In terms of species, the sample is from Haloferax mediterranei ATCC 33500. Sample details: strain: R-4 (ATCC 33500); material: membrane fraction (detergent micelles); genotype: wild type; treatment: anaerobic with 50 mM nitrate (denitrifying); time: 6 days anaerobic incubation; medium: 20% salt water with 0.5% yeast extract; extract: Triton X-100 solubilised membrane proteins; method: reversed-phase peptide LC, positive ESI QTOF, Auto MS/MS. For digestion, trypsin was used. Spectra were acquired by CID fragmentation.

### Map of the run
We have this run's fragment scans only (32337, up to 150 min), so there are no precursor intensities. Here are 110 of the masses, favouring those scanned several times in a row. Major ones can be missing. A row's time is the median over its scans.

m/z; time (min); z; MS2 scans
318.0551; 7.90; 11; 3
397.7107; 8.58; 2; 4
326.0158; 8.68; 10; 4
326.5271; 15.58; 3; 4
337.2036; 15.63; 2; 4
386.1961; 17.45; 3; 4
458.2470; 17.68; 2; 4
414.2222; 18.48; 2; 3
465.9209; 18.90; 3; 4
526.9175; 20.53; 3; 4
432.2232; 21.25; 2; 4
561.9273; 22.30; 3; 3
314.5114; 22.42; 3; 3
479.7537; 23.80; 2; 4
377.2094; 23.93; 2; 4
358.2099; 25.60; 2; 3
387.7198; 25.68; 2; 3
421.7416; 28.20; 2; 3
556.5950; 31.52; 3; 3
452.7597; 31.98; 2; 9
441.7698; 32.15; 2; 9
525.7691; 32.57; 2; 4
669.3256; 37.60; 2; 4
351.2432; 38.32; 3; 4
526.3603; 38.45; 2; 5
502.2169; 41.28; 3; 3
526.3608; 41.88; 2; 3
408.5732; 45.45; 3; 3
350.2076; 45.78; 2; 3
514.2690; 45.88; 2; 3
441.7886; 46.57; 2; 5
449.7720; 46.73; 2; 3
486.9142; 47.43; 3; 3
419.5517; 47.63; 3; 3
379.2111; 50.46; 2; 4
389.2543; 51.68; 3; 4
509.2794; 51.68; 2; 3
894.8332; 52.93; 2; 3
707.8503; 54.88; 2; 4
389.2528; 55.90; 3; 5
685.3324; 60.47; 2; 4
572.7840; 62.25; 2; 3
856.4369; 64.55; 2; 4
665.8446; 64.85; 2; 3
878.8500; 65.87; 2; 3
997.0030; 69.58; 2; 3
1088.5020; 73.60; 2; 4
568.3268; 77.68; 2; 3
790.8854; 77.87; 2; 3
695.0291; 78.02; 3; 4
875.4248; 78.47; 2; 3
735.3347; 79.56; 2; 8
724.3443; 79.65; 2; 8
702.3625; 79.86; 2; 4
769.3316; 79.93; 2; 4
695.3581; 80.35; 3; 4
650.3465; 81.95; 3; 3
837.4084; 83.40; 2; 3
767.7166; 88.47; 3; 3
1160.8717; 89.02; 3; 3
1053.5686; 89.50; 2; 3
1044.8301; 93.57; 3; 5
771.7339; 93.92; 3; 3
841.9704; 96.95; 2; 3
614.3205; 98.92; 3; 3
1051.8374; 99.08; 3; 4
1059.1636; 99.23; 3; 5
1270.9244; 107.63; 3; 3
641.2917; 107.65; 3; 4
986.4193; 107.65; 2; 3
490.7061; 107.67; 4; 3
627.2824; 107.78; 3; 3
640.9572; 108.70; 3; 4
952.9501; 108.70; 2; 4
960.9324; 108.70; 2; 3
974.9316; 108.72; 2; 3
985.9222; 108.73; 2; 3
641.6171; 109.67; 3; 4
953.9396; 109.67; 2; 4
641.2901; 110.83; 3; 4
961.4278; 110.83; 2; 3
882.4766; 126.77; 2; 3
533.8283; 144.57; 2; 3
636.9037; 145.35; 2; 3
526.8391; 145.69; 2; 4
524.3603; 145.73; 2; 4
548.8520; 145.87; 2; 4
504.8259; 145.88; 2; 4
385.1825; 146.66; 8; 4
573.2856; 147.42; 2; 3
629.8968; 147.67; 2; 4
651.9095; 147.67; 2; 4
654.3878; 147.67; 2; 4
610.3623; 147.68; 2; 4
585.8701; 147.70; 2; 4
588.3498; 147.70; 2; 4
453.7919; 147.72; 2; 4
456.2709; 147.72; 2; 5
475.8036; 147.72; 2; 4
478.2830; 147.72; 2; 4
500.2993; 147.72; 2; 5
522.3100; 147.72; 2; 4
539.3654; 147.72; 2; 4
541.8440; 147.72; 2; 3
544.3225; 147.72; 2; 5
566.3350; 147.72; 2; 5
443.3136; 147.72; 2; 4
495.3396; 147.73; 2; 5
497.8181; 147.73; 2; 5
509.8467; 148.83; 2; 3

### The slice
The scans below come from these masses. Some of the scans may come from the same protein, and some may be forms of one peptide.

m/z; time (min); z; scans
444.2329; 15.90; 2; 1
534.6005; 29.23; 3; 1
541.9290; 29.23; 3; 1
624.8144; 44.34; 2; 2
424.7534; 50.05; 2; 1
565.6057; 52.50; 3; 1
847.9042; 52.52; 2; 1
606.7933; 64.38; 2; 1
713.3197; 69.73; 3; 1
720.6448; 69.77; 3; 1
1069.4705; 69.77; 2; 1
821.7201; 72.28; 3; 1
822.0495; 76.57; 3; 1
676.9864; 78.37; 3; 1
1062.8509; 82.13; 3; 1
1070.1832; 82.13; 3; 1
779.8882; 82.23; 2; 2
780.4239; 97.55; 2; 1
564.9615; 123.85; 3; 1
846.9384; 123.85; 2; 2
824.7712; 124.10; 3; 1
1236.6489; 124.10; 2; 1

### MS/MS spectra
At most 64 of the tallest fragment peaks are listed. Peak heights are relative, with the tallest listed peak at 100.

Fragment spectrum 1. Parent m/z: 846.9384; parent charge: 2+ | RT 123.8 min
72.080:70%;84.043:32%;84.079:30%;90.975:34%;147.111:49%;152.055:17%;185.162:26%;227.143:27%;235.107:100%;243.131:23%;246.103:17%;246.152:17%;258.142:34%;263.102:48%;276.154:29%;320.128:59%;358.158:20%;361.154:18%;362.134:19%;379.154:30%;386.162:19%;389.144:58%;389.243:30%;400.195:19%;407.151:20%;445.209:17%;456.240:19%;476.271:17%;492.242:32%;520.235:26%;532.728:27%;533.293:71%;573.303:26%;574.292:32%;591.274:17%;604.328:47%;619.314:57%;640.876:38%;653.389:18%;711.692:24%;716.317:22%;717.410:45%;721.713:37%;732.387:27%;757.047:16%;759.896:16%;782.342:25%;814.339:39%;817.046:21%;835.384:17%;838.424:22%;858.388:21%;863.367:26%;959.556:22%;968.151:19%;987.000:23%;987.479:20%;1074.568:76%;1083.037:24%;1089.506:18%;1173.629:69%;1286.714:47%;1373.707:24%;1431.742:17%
What each peak is: immonium V at 72.080, immonium E-18 at 84.043, immonium K-17 at 84.079, y1 at 147.111, a2 at 235.107, internal-EL at 243.131, y2-18 at 258.142, b2 at 263.102, y2 at 276.154, b3 at 320.128, internal-DEL at 358.158, b4-18 at 389.144, y3 at 389.243, b4 at 407.151, y4 at 476.271, a5 at 492.242, b5 at 520.235, y5 at 533.293, y6 at 604.328, b6 at 619.314, b7-18 at 716.317, y7 at 717.410, a8 at 835.384, precursor-17^2 at 838.424, b8 at 863.367, y9 at 959.556, y10 at 1074.568, y11 at 1173.629, y12 at 1286.714
Shortlist:
1. DFGSLVDELLAGSIEK | confident

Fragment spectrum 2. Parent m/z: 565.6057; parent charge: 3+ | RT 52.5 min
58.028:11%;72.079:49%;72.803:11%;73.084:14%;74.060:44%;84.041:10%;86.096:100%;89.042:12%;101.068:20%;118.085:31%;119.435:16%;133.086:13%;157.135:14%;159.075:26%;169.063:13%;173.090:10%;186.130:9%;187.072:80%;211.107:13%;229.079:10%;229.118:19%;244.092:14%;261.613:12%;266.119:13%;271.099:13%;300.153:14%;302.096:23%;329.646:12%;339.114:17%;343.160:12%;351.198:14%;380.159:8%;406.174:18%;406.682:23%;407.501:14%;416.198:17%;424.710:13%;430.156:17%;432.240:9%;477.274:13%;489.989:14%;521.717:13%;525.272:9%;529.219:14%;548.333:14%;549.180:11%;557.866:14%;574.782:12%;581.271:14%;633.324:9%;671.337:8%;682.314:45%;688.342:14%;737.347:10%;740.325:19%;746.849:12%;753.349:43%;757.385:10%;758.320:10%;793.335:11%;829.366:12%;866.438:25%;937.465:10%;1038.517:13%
What each peak is: immonium V at 72.079, immonium T at 74.060, immonium L/I at 86.096, a2 at 159.075, b2-18 at 169.063, internal-TA at 173.090, b2 at 187.072, internal-ADG at 244.092, b3 at 302.096, internal-DGAV at 343.160, y7-18^2 at 424.710, b5 at 430.156, b6 at 529.219, y10-18^2 at 574.782, y4 at 581.271, y11^2 at 633.324, y5 at 682.314, y13-18^2 at 688.342, b8-18 at 740.325, y6 at 753.349, b8 at 758.320, b9 at 829.366, y7 at 866.438, y8 at 937.465, y9 at 1038.517
Shortlist:
1. DADGAVQTALATNYER | confident

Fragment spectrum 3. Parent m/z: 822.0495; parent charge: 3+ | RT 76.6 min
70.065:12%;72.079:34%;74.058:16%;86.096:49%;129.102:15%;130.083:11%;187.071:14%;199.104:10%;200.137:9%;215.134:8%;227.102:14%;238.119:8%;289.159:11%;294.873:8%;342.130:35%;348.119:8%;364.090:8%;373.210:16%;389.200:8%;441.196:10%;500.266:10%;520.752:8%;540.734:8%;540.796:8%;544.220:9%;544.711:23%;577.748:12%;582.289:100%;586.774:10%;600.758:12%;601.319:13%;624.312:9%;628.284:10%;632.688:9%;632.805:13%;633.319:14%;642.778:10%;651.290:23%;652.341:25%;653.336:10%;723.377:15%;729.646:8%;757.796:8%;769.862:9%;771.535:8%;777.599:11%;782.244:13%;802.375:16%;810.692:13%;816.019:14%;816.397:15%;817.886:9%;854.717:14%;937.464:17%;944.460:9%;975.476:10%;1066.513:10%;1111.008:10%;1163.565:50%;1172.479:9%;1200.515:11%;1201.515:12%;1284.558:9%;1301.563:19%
What each peak is: immonium P at 70.065, immonium V at 72.079, immonium T at 74.058, immonium L/I at 86.096, b2 at 187.071, internal-PE at 227.102, y2 at 289.159, internal-PED at 342.130, internal-PEDV at 441.196, b10^2 at 544.220, y10^2 at 582.289, b11^2 at 600.758, y11^2 at 632.805, b12-17^2 at 642.778, b12^2 at 651.290, y5 at 652.341, y6 at 723.377, y14-18^2 at 802.375, y8 at 937.464, y9 at 1066.513, y10 at 1163.565, b11 at 1200.515, b11+i at 1201.515, b12 at 1301.563
Shortlist:
1. EGVTFHN[Deamidated]GDELTPEDVAYSINR | leaning

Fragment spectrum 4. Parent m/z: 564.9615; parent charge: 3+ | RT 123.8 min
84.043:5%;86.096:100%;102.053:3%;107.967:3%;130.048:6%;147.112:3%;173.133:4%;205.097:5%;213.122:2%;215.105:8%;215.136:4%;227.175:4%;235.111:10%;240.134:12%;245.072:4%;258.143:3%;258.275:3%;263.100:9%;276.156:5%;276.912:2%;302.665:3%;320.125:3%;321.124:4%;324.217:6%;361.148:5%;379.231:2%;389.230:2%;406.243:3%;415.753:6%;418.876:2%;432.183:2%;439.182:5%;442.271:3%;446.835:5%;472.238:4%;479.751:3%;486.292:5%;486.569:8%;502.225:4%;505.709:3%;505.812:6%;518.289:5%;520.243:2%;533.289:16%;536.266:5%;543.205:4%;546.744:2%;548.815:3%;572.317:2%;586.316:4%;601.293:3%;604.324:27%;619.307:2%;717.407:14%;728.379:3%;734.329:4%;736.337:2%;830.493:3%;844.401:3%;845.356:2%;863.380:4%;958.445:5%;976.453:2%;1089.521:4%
The same neutral mass as scan 1, at another charge and at about the same time. Shared peaks include scan 1's b5, b6, b8, y1, y2, y5, y6 and y7.
What each peak is: immonium E-18 at 84.043, immonium L/I at 86.096, immonium E at 102.053, y1 at 147.112, internal-FG at 205.097, internal-LL at 227.175, a2 at 235.111, y2-18 at 258.143, b2 at 263.100, y2 at 276.156, y6^2 at 302.665, b3 at 320.125, y3 at 389.230, y8^2 at 415.753, b5-18 at 502.225, b5 at 520.243, y5 at 533.289, y6-18 at 586.316, b6-18 at 601.293, y6 at 604.324, b6 at 619.307, y7 at 717.407, b7 at 734.329, y8 at 830.493, b8-18 at 845.356, b8 at 863.380, b9-18 at 958.445, b9 at 976.453, b10 at 1089.521
Shortlist:
1. DFGSLVDELLAGSIEK | confident

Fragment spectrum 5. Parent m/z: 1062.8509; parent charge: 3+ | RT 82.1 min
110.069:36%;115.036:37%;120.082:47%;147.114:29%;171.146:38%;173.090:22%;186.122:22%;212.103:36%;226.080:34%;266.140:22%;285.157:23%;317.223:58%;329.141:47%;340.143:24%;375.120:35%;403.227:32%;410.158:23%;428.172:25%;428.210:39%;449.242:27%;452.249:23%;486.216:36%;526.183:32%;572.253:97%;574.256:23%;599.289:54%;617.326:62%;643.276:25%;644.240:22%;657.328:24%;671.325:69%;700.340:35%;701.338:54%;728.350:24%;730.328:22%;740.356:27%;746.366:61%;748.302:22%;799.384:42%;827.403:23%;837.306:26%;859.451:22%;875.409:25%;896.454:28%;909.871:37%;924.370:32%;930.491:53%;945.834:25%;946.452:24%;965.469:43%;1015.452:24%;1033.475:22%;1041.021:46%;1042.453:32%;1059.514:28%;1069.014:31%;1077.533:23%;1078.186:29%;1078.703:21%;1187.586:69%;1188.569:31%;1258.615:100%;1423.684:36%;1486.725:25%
What each peak is: immonium F at 120.082, y1 at 147.114, a2 at 171.146, internal-NAV at 285.157, y3 at 317.223, internal-DQLA at 428.210, b5 at 572.253, y6 at 617.326, b6 at 671.325, b7 at 728.350, y7 at 746.366, y8 at 859.451, b8 at 875.409, y9 at 930.491, b9 at 946.452, b10 at 1033.475, y10 at 1059.514, y22-17^2 at 1069.014, y22^2 at 1077.533, y12 at 1187.586, b12 at 1258.615
Shortlist:
1. VVDEEVGFASPQSDQLAGVAGAEAIEGENAVK | fairly confident

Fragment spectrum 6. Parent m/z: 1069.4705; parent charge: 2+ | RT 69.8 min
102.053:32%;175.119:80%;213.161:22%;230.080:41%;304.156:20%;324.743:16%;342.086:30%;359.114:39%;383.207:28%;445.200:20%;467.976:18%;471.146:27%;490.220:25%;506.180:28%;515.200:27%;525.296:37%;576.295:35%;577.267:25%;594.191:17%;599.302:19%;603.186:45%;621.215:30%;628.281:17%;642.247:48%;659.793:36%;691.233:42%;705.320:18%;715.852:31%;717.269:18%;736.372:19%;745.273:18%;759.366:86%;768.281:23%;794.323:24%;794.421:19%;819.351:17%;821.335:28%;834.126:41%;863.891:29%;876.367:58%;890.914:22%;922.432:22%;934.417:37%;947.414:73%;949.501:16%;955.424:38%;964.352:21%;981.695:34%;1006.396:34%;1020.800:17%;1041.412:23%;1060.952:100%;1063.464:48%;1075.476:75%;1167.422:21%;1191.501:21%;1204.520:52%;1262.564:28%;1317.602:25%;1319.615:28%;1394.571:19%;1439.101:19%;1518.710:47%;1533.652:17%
What each peak is: y1 at 175.119, b2 at 230.080, y2 at 304.156, b3 at 359.114, y4 at 490.220, b4 at 506.180, y5 at 577.267, b5 at 621.215, b6-17 at 691.233, y6 at 705.320, y13^2 at 715.852, y14^2 at 759.366, y7 at 819.351, b7 at 821.335, y8 at 876.367, b8 at 934.417, y9 at 947.414, precursor-17^2 at 1060.952, b9 at 1063.464, y10 at 1075.476, b10 at 1191.501, y11 at 1204.520, b11 at 1262.564, y12 at 1317.602
Shortlist:
1. NDEFDSLLEQAGNQSGEER | confident

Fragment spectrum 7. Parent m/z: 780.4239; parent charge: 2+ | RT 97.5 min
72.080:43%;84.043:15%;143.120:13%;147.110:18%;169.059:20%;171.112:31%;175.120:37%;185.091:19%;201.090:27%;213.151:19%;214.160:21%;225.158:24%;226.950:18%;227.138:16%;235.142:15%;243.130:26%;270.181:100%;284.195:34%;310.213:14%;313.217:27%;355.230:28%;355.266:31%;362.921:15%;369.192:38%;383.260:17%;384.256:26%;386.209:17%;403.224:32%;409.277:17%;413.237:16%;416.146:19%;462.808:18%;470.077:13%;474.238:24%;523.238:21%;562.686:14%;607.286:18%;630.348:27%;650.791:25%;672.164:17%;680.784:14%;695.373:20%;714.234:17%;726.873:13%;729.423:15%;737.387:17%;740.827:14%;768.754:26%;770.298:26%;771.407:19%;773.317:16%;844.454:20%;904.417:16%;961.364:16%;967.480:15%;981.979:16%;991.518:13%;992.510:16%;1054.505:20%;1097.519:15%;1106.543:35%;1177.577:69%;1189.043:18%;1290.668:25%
What each peak is: immonium V at 72.080, immonium E-18 at 84.043, a2 at 143.120, b2 at 171.112, y1 at 175.120, b3 at 270.181, internal-AVL at 284.195, internal-AVLA at 355.230, a4 at 355.266, b4 at 383.260, y3-17 at 386.209, y3 at 403.224, y5 at 630.348, y12^2 at 695.373, y6 at 729.423, precursor-18^2 at 771.407, y7 at 844.454, y8 at 991.518, y9 at 1106.543, y10 at 1177.577, y11 at 1290.668
Shortlist:
1. VAVLADFDVLNEVR | confident

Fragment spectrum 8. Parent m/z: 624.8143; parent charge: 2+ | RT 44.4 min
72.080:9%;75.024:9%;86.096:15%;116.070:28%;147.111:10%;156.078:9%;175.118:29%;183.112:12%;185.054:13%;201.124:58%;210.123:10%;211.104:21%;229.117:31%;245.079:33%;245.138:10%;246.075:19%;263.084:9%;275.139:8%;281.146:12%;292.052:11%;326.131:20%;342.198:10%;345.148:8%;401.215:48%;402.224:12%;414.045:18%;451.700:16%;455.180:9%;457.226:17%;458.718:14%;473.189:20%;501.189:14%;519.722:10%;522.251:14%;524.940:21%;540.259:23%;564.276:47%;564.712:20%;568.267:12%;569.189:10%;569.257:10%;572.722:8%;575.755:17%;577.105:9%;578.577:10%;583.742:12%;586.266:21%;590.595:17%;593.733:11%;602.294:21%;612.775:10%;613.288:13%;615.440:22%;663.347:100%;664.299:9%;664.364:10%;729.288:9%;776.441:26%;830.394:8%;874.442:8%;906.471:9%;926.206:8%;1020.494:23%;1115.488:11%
What each peak is: immonium V at 72.080, immonium L/I at 86.096, y1 at 175.118, a2 at 201.124, b2-18 at 211.104, b2 at 229.117, internal-DE at 245.079, b3-18 at 326.131, y3 at 401.215, b4-18 at 455.180, internal-VDEI at 457.226, b4 at 473.189, y4 at 564.276, b5-18 at 568.267, b5 at 586.266, y5 at 663.347, y6 at 776.441, b7-18 at 830.394, y8 at 1020.494
Shortlist:
1. EVDEIVYPER | fairly confident

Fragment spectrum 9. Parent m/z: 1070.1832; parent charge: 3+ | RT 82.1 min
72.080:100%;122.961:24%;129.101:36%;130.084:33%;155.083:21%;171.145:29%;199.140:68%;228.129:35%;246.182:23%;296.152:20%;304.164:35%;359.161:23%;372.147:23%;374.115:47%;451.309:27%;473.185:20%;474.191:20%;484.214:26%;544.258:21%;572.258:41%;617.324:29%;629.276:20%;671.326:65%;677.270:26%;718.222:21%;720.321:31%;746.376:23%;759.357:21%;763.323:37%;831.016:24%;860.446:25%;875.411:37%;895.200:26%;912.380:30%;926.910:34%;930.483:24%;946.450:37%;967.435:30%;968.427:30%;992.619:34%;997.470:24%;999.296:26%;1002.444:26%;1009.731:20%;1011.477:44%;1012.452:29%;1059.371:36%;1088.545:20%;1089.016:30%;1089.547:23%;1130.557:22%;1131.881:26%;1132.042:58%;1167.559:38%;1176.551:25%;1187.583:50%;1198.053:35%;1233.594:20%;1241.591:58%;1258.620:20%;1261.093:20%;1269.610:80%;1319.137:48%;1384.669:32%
What each peak is: immonium V at 72.080, y1-18 at 129.101, y1-17 at 130.084, b2 at 199.140, y2 at 246.182, internal-VGF at 304.164, internal-VDEE at 473.185, a5 at 544.258, b5 at 572.258, y6 at 617.324, b6 at 671.326, y7 at 746.376, b8 at 875.411, y9 at 930.483, b9 at 946.450, y22^2 at 1088.545, b11 at 1130.557, y23^2 at 1132.042, y24^2 at 1167.559, y12 at 1187.583, b12-17 at 1241.591, b12 at 1258.620, y26-17^2 at 1261.093, y26^2 at 1269.610, y27^2 at 1319.137
Shortlist:
1. VVDEEVGFASPQSDQLAGVAGAEAIEGENAVK, carrying a sodium ion in place of a proton (+21.982 Da) at an undetermined site | tentative

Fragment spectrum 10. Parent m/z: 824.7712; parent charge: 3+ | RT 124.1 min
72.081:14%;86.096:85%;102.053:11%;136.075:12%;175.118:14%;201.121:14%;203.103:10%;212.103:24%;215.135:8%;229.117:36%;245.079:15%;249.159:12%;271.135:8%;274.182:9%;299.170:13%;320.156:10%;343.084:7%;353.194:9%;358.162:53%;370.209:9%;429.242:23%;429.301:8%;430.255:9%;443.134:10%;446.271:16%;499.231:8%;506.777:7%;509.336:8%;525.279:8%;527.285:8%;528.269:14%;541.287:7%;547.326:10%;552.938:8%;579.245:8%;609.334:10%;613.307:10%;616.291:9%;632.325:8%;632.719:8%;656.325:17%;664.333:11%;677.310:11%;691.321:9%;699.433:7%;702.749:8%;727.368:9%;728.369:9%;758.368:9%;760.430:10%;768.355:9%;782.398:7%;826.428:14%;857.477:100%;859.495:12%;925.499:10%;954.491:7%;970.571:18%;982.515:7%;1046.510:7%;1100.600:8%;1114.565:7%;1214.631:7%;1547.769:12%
What each peak is: immonium V at 72.081, immonium L/I at 86.096, immonium Y at 136.075, y1 at 175.118, a2 at 201.121, internal-PN at 212.103, b2 at 229.117, y2 at 274.182, internal-VAQ at 299.170, b3 at 358.162, internal-VAQA at 370.209, y8^2 at 429.242, y4 at 446.271, b5 at 528.269, y5 at 547.326, b6 at 656.325, b7 at 727.368, y7 at 760.430, b8 at 826.428, y8 at 857.477, b9 at 925.499, y9 at 970.571, b10 at 982.515, y11 at 1214.631
Shortlist:
1. DLEVAQAVVGYIDELPNVTATVR | confident

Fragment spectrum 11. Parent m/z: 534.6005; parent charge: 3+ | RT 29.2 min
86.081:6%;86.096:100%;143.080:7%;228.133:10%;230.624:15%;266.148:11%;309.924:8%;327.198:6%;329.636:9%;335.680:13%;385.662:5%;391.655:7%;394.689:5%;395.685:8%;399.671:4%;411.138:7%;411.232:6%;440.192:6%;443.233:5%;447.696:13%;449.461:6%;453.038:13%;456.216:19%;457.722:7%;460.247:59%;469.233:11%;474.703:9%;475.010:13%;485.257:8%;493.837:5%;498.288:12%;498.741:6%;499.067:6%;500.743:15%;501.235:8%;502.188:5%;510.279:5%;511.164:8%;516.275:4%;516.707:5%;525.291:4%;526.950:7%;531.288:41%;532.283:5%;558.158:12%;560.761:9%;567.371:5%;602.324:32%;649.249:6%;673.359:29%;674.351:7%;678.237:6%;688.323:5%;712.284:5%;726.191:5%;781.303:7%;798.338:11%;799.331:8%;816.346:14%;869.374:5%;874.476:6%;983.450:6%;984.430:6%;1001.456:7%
What each peak is: immonium L/I at 86.096, internal-AA at 143.080, b2 at 228.133, y5^2 at 266.148, y4 at 460.247, y5 at 531.288, y6 at 602.324, y7 at 673.359, b7-17 at 712.284, b8-18 at 798.338, b8 at 816.346, b10-17 at 983.450
Shortlist:
1. INNSDNASIAAAPSTR | fairly confident

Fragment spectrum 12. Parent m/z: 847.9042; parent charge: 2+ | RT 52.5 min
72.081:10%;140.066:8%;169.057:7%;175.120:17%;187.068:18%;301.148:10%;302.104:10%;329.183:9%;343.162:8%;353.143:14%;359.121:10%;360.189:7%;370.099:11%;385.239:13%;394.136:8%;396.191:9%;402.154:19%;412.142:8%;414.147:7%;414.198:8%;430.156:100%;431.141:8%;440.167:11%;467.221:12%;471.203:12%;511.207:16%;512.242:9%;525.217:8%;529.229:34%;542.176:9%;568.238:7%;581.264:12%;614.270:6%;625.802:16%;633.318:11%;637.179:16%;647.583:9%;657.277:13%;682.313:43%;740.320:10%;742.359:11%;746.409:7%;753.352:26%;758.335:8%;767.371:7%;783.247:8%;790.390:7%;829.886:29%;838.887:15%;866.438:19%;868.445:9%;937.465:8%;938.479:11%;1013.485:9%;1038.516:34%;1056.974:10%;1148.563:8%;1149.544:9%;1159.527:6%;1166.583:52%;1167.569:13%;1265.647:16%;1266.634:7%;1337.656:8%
Same neutral mass as scan 2, at another charge and at about the same time. Recurring here: scan 2's b8, y4, y5, y6, y7, y8, y9 and y11^2.
What each peak is: immonium V at 72.081, y1 at 175.120, b2 at 187.068, internal-QTA at 301.148, b3 at 302.104, internal-VQT at 329.183, internal-DGAV at 343.162, b4 at 359.121, b5-18 at 412.142, b5 at 430.156, y3 at 467.221, b6-18 at 511.207, b6 at 529.229, y4 at 581.264, y11^2 at 633.318, b7 at 657.277, y5 at 682.313, b8-18 at 740.320, y6 at 753.352, b8 at 758.335, y15^2 at 790.390, precursor-18^2 at 838.887, y7 at 866.438, y8 at 937.465, b11 at 1013.485, y9 at 1038.516, y10-18 at 1148.563, y10-17 at 1149.544, y10 at 1166.583, y11 at 1265.647
Shortlist:
1. DADGAVQTALATNYER | confident

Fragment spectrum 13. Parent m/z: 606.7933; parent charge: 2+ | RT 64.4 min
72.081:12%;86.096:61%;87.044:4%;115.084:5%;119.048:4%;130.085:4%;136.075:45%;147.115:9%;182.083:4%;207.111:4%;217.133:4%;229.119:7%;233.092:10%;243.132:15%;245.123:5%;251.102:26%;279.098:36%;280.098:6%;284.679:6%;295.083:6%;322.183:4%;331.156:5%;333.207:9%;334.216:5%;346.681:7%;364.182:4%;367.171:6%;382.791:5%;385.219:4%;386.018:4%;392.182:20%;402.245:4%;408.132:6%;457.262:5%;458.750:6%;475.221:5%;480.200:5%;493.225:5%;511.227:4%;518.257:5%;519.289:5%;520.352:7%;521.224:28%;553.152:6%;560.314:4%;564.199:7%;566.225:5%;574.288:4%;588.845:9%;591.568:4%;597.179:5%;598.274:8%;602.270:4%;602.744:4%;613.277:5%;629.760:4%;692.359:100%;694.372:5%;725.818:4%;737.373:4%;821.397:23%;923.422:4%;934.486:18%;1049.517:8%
What each peak is: immonium V at 72.081, immonium L/I at 86.096, y1-17 at 130.085, immonium Y at 136.075, y1 at 147.115, internal-DL at 229.119, internal-LE at 243.132, a2 at 251.102, b2 at 279.098, y3 at 333.207, y6^2 at 346.681, a3 at 364.182, b3 at 392.182, y8-18^2 at 458.750, a4 at 493.225, b4 at 521.224, precursor-17^2 at 598.274, y6 at 692.359, y7 at 821.397, y8 at 934.486, y9 at 1049.517
Shortlist:
1. YDLEPFDSVK | confident

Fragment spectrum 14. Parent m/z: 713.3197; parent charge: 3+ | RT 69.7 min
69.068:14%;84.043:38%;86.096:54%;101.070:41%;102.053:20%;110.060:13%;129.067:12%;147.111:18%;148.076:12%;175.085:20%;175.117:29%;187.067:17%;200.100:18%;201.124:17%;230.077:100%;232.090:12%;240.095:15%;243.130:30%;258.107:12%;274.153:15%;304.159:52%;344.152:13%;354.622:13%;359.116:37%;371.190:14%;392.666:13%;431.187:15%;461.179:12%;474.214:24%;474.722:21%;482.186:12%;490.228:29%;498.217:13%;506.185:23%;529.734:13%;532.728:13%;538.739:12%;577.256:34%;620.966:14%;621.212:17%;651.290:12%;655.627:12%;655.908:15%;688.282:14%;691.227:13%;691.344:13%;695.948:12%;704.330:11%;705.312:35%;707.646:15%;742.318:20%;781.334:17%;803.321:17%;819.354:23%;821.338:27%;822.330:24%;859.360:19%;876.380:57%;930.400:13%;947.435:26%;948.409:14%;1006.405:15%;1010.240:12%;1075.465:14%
Same neutral mass as scan 6, at another charge and at about the same time. Shared peaks include scan 6's y2, y4, y5, y6, y7, y8, y9 and y10.
What each peak is: immonium E-18 at 84.043, immonium L/I at 86.096, immonium Q at 101.070, immonium E at 102.053, internal-AG at 129.067, y1 at 175.117, internal-QA at 200.100, internal-SL at 201.124, b2 at 230.077, internal-EQ-18 at 240.095, internal-EQ at 258.107, y2 at 304.159, y6-18^2 at 344.152, b3 at 359.116, internal-LEQ at 371.190, y9^2 at 474.214, y4 at 490.228, b4 at 506.185, y10-17^2 at 529.734, y5 at 577.256, b5 at 621.212, y6-17 at 688.282, b6-17 at 691.227, y6 at 705.312, precursor-17^3 at 707.646, b7-18 at 803.321, y7 at 819.354, b7 at 821.338, y8-17 at 859.360, y8 at 876.380, y9-17 at 930.400, y9 at 947.435, y10 at 1075.465
Shortlist:
1. NDEFDSLLEQAGNQSGEER | fairly confident

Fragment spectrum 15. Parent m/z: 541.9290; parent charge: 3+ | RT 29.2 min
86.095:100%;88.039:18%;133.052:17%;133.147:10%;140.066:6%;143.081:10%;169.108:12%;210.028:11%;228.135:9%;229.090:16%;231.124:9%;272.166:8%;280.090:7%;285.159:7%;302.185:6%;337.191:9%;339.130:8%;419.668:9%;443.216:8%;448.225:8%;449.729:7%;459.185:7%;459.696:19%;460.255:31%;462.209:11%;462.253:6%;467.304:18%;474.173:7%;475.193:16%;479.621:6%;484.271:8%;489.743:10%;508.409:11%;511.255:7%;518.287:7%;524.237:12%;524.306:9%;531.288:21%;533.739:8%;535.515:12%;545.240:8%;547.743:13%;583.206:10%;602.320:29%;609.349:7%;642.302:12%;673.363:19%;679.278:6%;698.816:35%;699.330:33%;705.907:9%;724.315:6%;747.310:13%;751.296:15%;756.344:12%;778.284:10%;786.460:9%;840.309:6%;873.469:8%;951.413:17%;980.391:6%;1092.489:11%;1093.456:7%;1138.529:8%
What each peak is: immonium L/I at 86.095, b2 at 228.135, y7^2 at 337.191, y4 at 460.255, y5 at 531.288, y6 at 602.320, y7 at 673.363, y14^2 at 698.816, b7 at 751.296, y8 at 786.460, y9 at 873.469, b9 at 951.413
Shortlist:
1. INNSDNASIAAAPSTR and a sodium ion in place of a proton (+21.982 Da), position not fixed by the fragments | tentative

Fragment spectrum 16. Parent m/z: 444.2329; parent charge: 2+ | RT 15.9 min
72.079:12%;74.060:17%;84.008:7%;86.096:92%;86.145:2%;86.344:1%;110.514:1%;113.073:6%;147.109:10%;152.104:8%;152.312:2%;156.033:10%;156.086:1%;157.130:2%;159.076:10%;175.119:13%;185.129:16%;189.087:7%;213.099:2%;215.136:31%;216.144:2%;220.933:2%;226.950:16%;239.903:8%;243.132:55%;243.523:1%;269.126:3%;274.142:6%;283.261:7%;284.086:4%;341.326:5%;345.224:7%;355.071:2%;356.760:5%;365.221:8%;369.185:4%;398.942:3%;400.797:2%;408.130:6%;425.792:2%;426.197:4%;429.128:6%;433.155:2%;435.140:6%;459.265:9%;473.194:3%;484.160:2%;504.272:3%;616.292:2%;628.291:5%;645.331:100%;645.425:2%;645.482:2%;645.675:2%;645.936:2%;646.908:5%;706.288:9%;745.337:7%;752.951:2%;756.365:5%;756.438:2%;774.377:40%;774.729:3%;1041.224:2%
What each peak is: immonium V at 72.079, immonium L/I at 86.096, y1 at 175.119, a2 at 215.136, b2 at 243.132, y3 at 345.224, y4 at 459.265, y6 at 645.331, y7-18 at 756.365, y7 at 774.377
Shortlist:
1. IEGENAVR | fairly confident

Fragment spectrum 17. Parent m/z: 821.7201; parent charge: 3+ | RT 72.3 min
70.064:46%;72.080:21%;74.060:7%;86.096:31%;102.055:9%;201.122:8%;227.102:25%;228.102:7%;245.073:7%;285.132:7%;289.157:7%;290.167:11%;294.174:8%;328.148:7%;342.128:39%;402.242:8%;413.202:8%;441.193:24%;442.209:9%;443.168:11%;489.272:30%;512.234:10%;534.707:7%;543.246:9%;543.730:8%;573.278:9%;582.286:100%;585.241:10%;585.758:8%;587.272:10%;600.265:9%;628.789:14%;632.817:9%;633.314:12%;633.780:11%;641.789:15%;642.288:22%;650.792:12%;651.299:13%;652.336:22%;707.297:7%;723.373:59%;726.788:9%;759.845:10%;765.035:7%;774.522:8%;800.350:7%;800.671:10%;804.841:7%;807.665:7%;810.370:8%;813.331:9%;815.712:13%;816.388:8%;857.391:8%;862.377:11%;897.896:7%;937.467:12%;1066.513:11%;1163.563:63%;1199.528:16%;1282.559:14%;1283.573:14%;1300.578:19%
What each peak is: immonium P at 70.064, immonium V at 72.080, immonium T at 74.060, immonium L/I at 86.096, a1 at 102.055, internal-VT at 201.122, internal-PE at 227.102, internal-DE at 245.073, internal-FH at 285.132, y2 at 289.157, internal-TPE at 328.148, internal-PED at 342.128, y3 at 402.242, internal-PEDV at 441.193, y4 at 489.272, internal-PEDVA at 512.234, b10^2 at 543.730, y10-18^2 at 573.278, y10^2 at 582.286, b11^2 at 600.265, y11^2 at 632.817, y11^2+i at 633.314, b12-18^2 at 641.789, b12-17^2 at 642.288, b12^2 at 650.792, b12^2+i at 651.299, y5 at 652.336, y6 at 723.373, precursor-18^3 at 815.712, b16-17^2 at 862.377, b17-17^2 at 897.896, y8 at 937.467, y9 at 1066.513, y10 at 1163.563, b11 at 1199.528, b12-18 at 1282.559, b12-18+i at 1283.573, b12 at 1300.578
Shortlist:
1. EGVTFHNGDELTPEDVAYSINR | fairly confident

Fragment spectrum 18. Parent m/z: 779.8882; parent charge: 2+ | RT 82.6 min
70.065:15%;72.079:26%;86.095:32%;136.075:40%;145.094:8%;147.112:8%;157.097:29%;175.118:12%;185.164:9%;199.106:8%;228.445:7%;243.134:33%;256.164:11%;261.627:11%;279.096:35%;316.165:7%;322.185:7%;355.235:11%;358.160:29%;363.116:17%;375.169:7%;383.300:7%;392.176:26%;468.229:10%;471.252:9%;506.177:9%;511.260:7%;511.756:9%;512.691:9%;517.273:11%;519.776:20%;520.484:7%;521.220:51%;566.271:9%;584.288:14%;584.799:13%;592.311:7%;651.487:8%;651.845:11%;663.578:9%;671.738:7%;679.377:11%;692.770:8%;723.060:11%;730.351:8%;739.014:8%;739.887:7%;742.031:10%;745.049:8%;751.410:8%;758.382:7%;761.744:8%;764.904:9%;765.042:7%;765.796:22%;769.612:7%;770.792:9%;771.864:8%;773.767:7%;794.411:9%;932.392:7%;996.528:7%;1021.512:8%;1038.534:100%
Relative to scan 13, the neutral mass is about 346.19 Da heavier. Recurring here: that scan's b2, b3 and b4. Moved by the same mass, divided by the ion's charge: scan 13's y6 to 1038.534 (y8 here), y6^2 to 519.776 (y8^2 here).
What each peak is: immonium P at 70.065, immonium V at 72.079, immonium L/I at 86.095, immonium Y at 136.075, y1 at 175.118, internal-LE at 243.134, b2 at 279.096, y2 at 322.185, internal-DLE at 358.160, b3 at 392.176, y7^2 at 471.252, y8-17^2 at 511.260, y8^2 at 519.776, b4 at 521.220, y9^2 at 584.288, y5 at 679.377, y6 at 794.411, y8-17 at 1021.512, y8 at 1038.534
Shortlist:
1. YDLEPFDSVK[Carbamyl]FR | leaning

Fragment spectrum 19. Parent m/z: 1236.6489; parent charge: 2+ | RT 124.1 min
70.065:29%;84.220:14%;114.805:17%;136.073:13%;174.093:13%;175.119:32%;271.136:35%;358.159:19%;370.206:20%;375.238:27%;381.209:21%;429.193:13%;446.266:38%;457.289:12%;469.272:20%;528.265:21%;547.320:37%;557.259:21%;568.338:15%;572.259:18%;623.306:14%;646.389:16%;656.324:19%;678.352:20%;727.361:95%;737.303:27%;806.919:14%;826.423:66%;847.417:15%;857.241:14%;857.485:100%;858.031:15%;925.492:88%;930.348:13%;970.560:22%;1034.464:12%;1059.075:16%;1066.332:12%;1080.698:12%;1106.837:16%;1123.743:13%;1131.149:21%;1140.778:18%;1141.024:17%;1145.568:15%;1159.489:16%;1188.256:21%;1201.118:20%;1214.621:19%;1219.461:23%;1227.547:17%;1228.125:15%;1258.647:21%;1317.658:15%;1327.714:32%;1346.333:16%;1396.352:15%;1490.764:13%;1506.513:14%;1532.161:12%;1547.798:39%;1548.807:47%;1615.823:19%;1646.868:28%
Same neutral mass as scan 10, in a different charge state and at about the same time. Recurring here: that scan's b8, b9, y1, y4, y5, y8, y9 and y11.
What each peak is: immonium P at 70.065, immonium Y at 136.073, y1 at 175.119, internal-AQA at 271.136, b3 at 358.159, internal-VAQA at 370.206, y3 at 375.238, y4 at 446.266, b5 at 528.265, y5 at 547.320, y6 at 646.389, b6 at 656.324, b7 at 727.361, b8 at 826.423, y8 at 857.485, b9 at 925.492, y9 at 970.560, b11 at 1145.568, y11 at 1214.621, precursor-17^2 at 1228.125, b12 at 1258.647, y12 at 1327.714, y13 at 1490.764, y14 at 1547.798, y14+i at 1548.807, b15 at 1615.823, y15 at 1646.868
Shortlist:
1. DLEVAQAVVGYIDELPNVTATVR | confident

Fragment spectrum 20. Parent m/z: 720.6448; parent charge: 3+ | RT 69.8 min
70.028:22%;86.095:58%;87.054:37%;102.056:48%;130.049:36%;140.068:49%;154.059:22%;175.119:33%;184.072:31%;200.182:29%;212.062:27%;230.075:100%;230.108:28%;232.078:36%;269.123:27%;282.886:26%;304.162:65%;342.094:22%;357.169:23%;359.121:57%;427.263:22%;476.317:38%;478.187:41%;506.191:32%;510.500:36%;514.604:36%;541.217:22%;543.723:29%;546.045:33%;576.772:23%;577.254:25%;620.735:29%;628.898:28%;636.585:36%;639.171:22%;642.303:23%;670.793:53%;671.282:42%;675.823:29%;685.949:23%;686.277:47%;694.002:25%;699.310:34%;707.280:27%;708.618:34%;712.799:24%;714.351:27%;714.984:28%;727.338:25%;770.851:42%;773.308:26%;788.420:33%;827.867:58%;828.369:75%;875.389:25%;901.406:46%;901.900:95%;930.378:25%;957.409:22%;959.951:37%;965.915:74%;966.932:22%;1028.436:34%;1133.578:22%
What each peak is: immonium L/I at 86.095, a1 at 87.054, immonium E at 102.056, y1 at 175.119, b2 at 230.075, y2 at 304.162, b3-17 at 342.094, b3 at 359.121, b4 at 506.191, y5 at 577.254, y15^2 at 827.867, y15^2+i at 828.369, y16^2 at 901.406, y16^2+i at 901.900, y9-17 at 930.378, y17-17^2 at 957.409, y17^2 at 965.915
Shortlist:
1. NDEFDSLLEQAGNQSGEER + a sodium ion in place of a proton (+21.982 Da) (site open) | doubtful

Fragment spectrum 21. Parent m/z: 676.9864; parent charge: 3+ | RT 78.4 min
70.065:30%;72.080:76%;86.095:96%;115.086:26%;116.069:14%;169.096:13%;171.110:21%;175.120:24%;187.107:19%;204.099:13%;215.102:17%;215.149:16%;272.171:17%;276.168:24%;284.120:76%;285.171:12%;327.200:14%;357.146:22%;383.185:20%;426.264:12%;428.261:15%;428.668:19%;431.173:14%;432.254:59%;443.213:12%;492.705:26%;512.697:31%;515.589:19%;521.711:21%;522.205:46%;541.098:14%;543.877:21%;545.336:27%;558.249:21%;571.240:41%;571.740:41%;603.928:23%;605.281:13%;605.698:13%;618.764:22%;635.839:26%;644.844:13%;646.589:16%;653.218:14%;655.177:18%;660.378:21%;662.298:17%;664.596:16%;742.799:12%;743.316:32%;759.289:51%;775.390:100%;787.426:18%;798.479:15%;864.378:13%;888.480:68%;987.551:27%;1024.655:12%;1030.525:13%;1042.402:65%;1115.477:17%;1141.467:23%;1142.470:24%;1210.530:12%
What each peak is: immonium P at 70.065, immonium V at 72.080, immonium L/I at 86.095, internal-PA at 169.096, y1 at 175.120, internal-DV-28 at 187.107, internal-DV at 215.102, y2 at 276.168, b8^2 at 428.668, y4 at 432.254, internal-DVLD at 443.213, b10-18^2 at 512.697, b10^2 at 521.711, y5 at 545.336, b11^2 at 571.240, b11^2+i at 571.740, y12^2 at 635.839, y6 at 660.378, b14^2 at 742.799, b7 at 759.289, y7 at 775.390, y8 at 888.480, y9 at 987.551, b10 at 1042.402, b11 at 1141.467, b11+i at 1142.470
Shortlist:
1. ARDGDEDPADVLDDLGVTR | confident

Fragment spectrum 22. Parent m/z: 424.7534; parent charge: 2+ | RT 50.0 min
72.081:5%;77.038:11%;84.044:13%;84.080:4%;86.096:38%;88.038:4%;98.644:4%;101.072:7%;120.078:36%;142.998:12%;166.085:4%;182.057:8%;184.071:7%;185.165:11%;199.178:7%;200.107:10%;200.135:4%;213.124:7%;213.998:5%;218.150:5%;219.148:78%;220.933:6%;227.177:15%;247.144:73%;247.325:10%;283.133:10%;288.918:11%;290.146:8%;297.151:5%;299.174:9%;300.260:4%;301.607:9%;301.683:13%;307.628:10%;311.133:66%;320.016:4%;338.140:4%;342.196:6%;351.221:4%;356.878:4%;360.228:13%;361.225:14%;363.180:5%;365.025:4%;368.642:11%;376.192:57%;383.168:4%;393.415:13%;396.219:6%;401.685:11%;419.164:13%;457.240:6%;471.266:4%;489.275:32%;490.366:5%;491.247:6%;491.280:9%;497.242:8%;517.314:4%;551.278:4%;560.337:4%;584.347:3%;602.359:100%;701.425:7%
What each peak is: immonium V at 72.081, immonium L/I at 86.096, immonium F at 120.078, a2 at 219.148, b2 at 247.144, y6^2 at 301.683, y7^2 at 351.221, b3 at 360.228, y4 at 376.192, y5-18 at 471.266, y5 at 489.275, y6-18 at 584.347, y6 at 602.359, y7 at 701.425
Shortlist:
1. FVIIGSGR | confident

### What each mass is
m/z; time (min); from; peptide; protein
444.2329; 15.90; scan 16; IEGENAVR; dppA
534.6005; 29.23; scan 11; INNSDNASIAAAPSTR; dppA
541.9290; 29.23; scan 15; INNSDNASIAAAPSTR with a sodium ion in place of a proton (+21.982 Da); the site is not settled (only a guess); dppA, if the peptide is right
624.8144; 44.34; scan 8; EVDEIVYPER; trkA
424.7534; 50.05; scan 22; FVIIGSGR; trkA
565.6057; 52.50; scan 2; DADGAVQTALATNYER; dppA
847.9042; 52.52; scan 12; DADGAVQTALATNYER; dppA
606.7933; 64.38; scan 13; YDLEPFDSVK; dppA
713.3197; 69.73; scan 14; NDEFDSLLEQAGNQSGEER; dppA
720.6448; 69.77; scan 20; NDEFDSLLEQAGNQSGEER + a sodium ion in place of a proton (+21.982 Da) (site open) (only a guess); dppA, if the peptide is right
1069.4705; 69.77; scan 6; NDEFDSLLEQAGNQSGEER; dppA
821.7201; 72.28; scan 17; EGVTFHNGDELTPEDVAYSINR; dppA
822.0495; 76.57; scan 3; EGVTFHN[Deamidated]GDELTPEDVAYSINR (uncertain); dppA, if the peptide is right
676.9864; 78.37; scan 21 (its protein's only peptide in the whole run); ARDGDEDPADVLDDLGVTR; rpoN (rests on one peptide)
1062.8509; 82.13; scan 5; VVDEEVGFASPQSDQLAGVAGAEAIEGENAVK; dppA
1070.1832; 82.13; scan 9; VVDEEVGFASPQSDQLAGVAGAEAIEGENAVK with a sodium ion in place of a proton (+21.982 Da) (unlocalised) (only a guess); dppA, if the peptide is right
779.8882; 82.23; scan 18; YDLEPFDSVK[Carbamyl]FR (uncertain); dppA, if the peptide is right
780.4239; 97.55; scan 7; VAVLADFDVLNEVR; trkA
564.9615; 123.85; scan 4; DFGSLVDELLAGSIEK; dppA
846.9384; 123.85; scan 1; DFGSLVDELLAGSIEK; dppA
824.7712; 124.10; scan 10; DLEVAQAVVGYIDELPNVTATVR; dppA
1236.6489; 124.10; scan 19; DLEVAQAVVGYIDELPNVTATVR; dppA

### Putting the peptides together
- Scans 1, 2, 4, 5, 6, 10, 11, 12, 13, 14, 16, 17 and 19: 9 peptides of ABC-type dipeptide/oligopeptide/nickel transport system, substrate binding protein (dppA, I3R7C1). These scans cover residues 100-123, 128-181, 288-303, 311-320, 397-419, 422-437 and 472-490 of its 541 residues. Scans 3, 9, 15, 18 and 20 may belong here too.
- Scans 7, 8 and 22: 3 peptides of Potassium transporter Trk (trkA, I3R6U6). These scans cover residues 3-10, 111-120 and 199-212 of its 227 residues.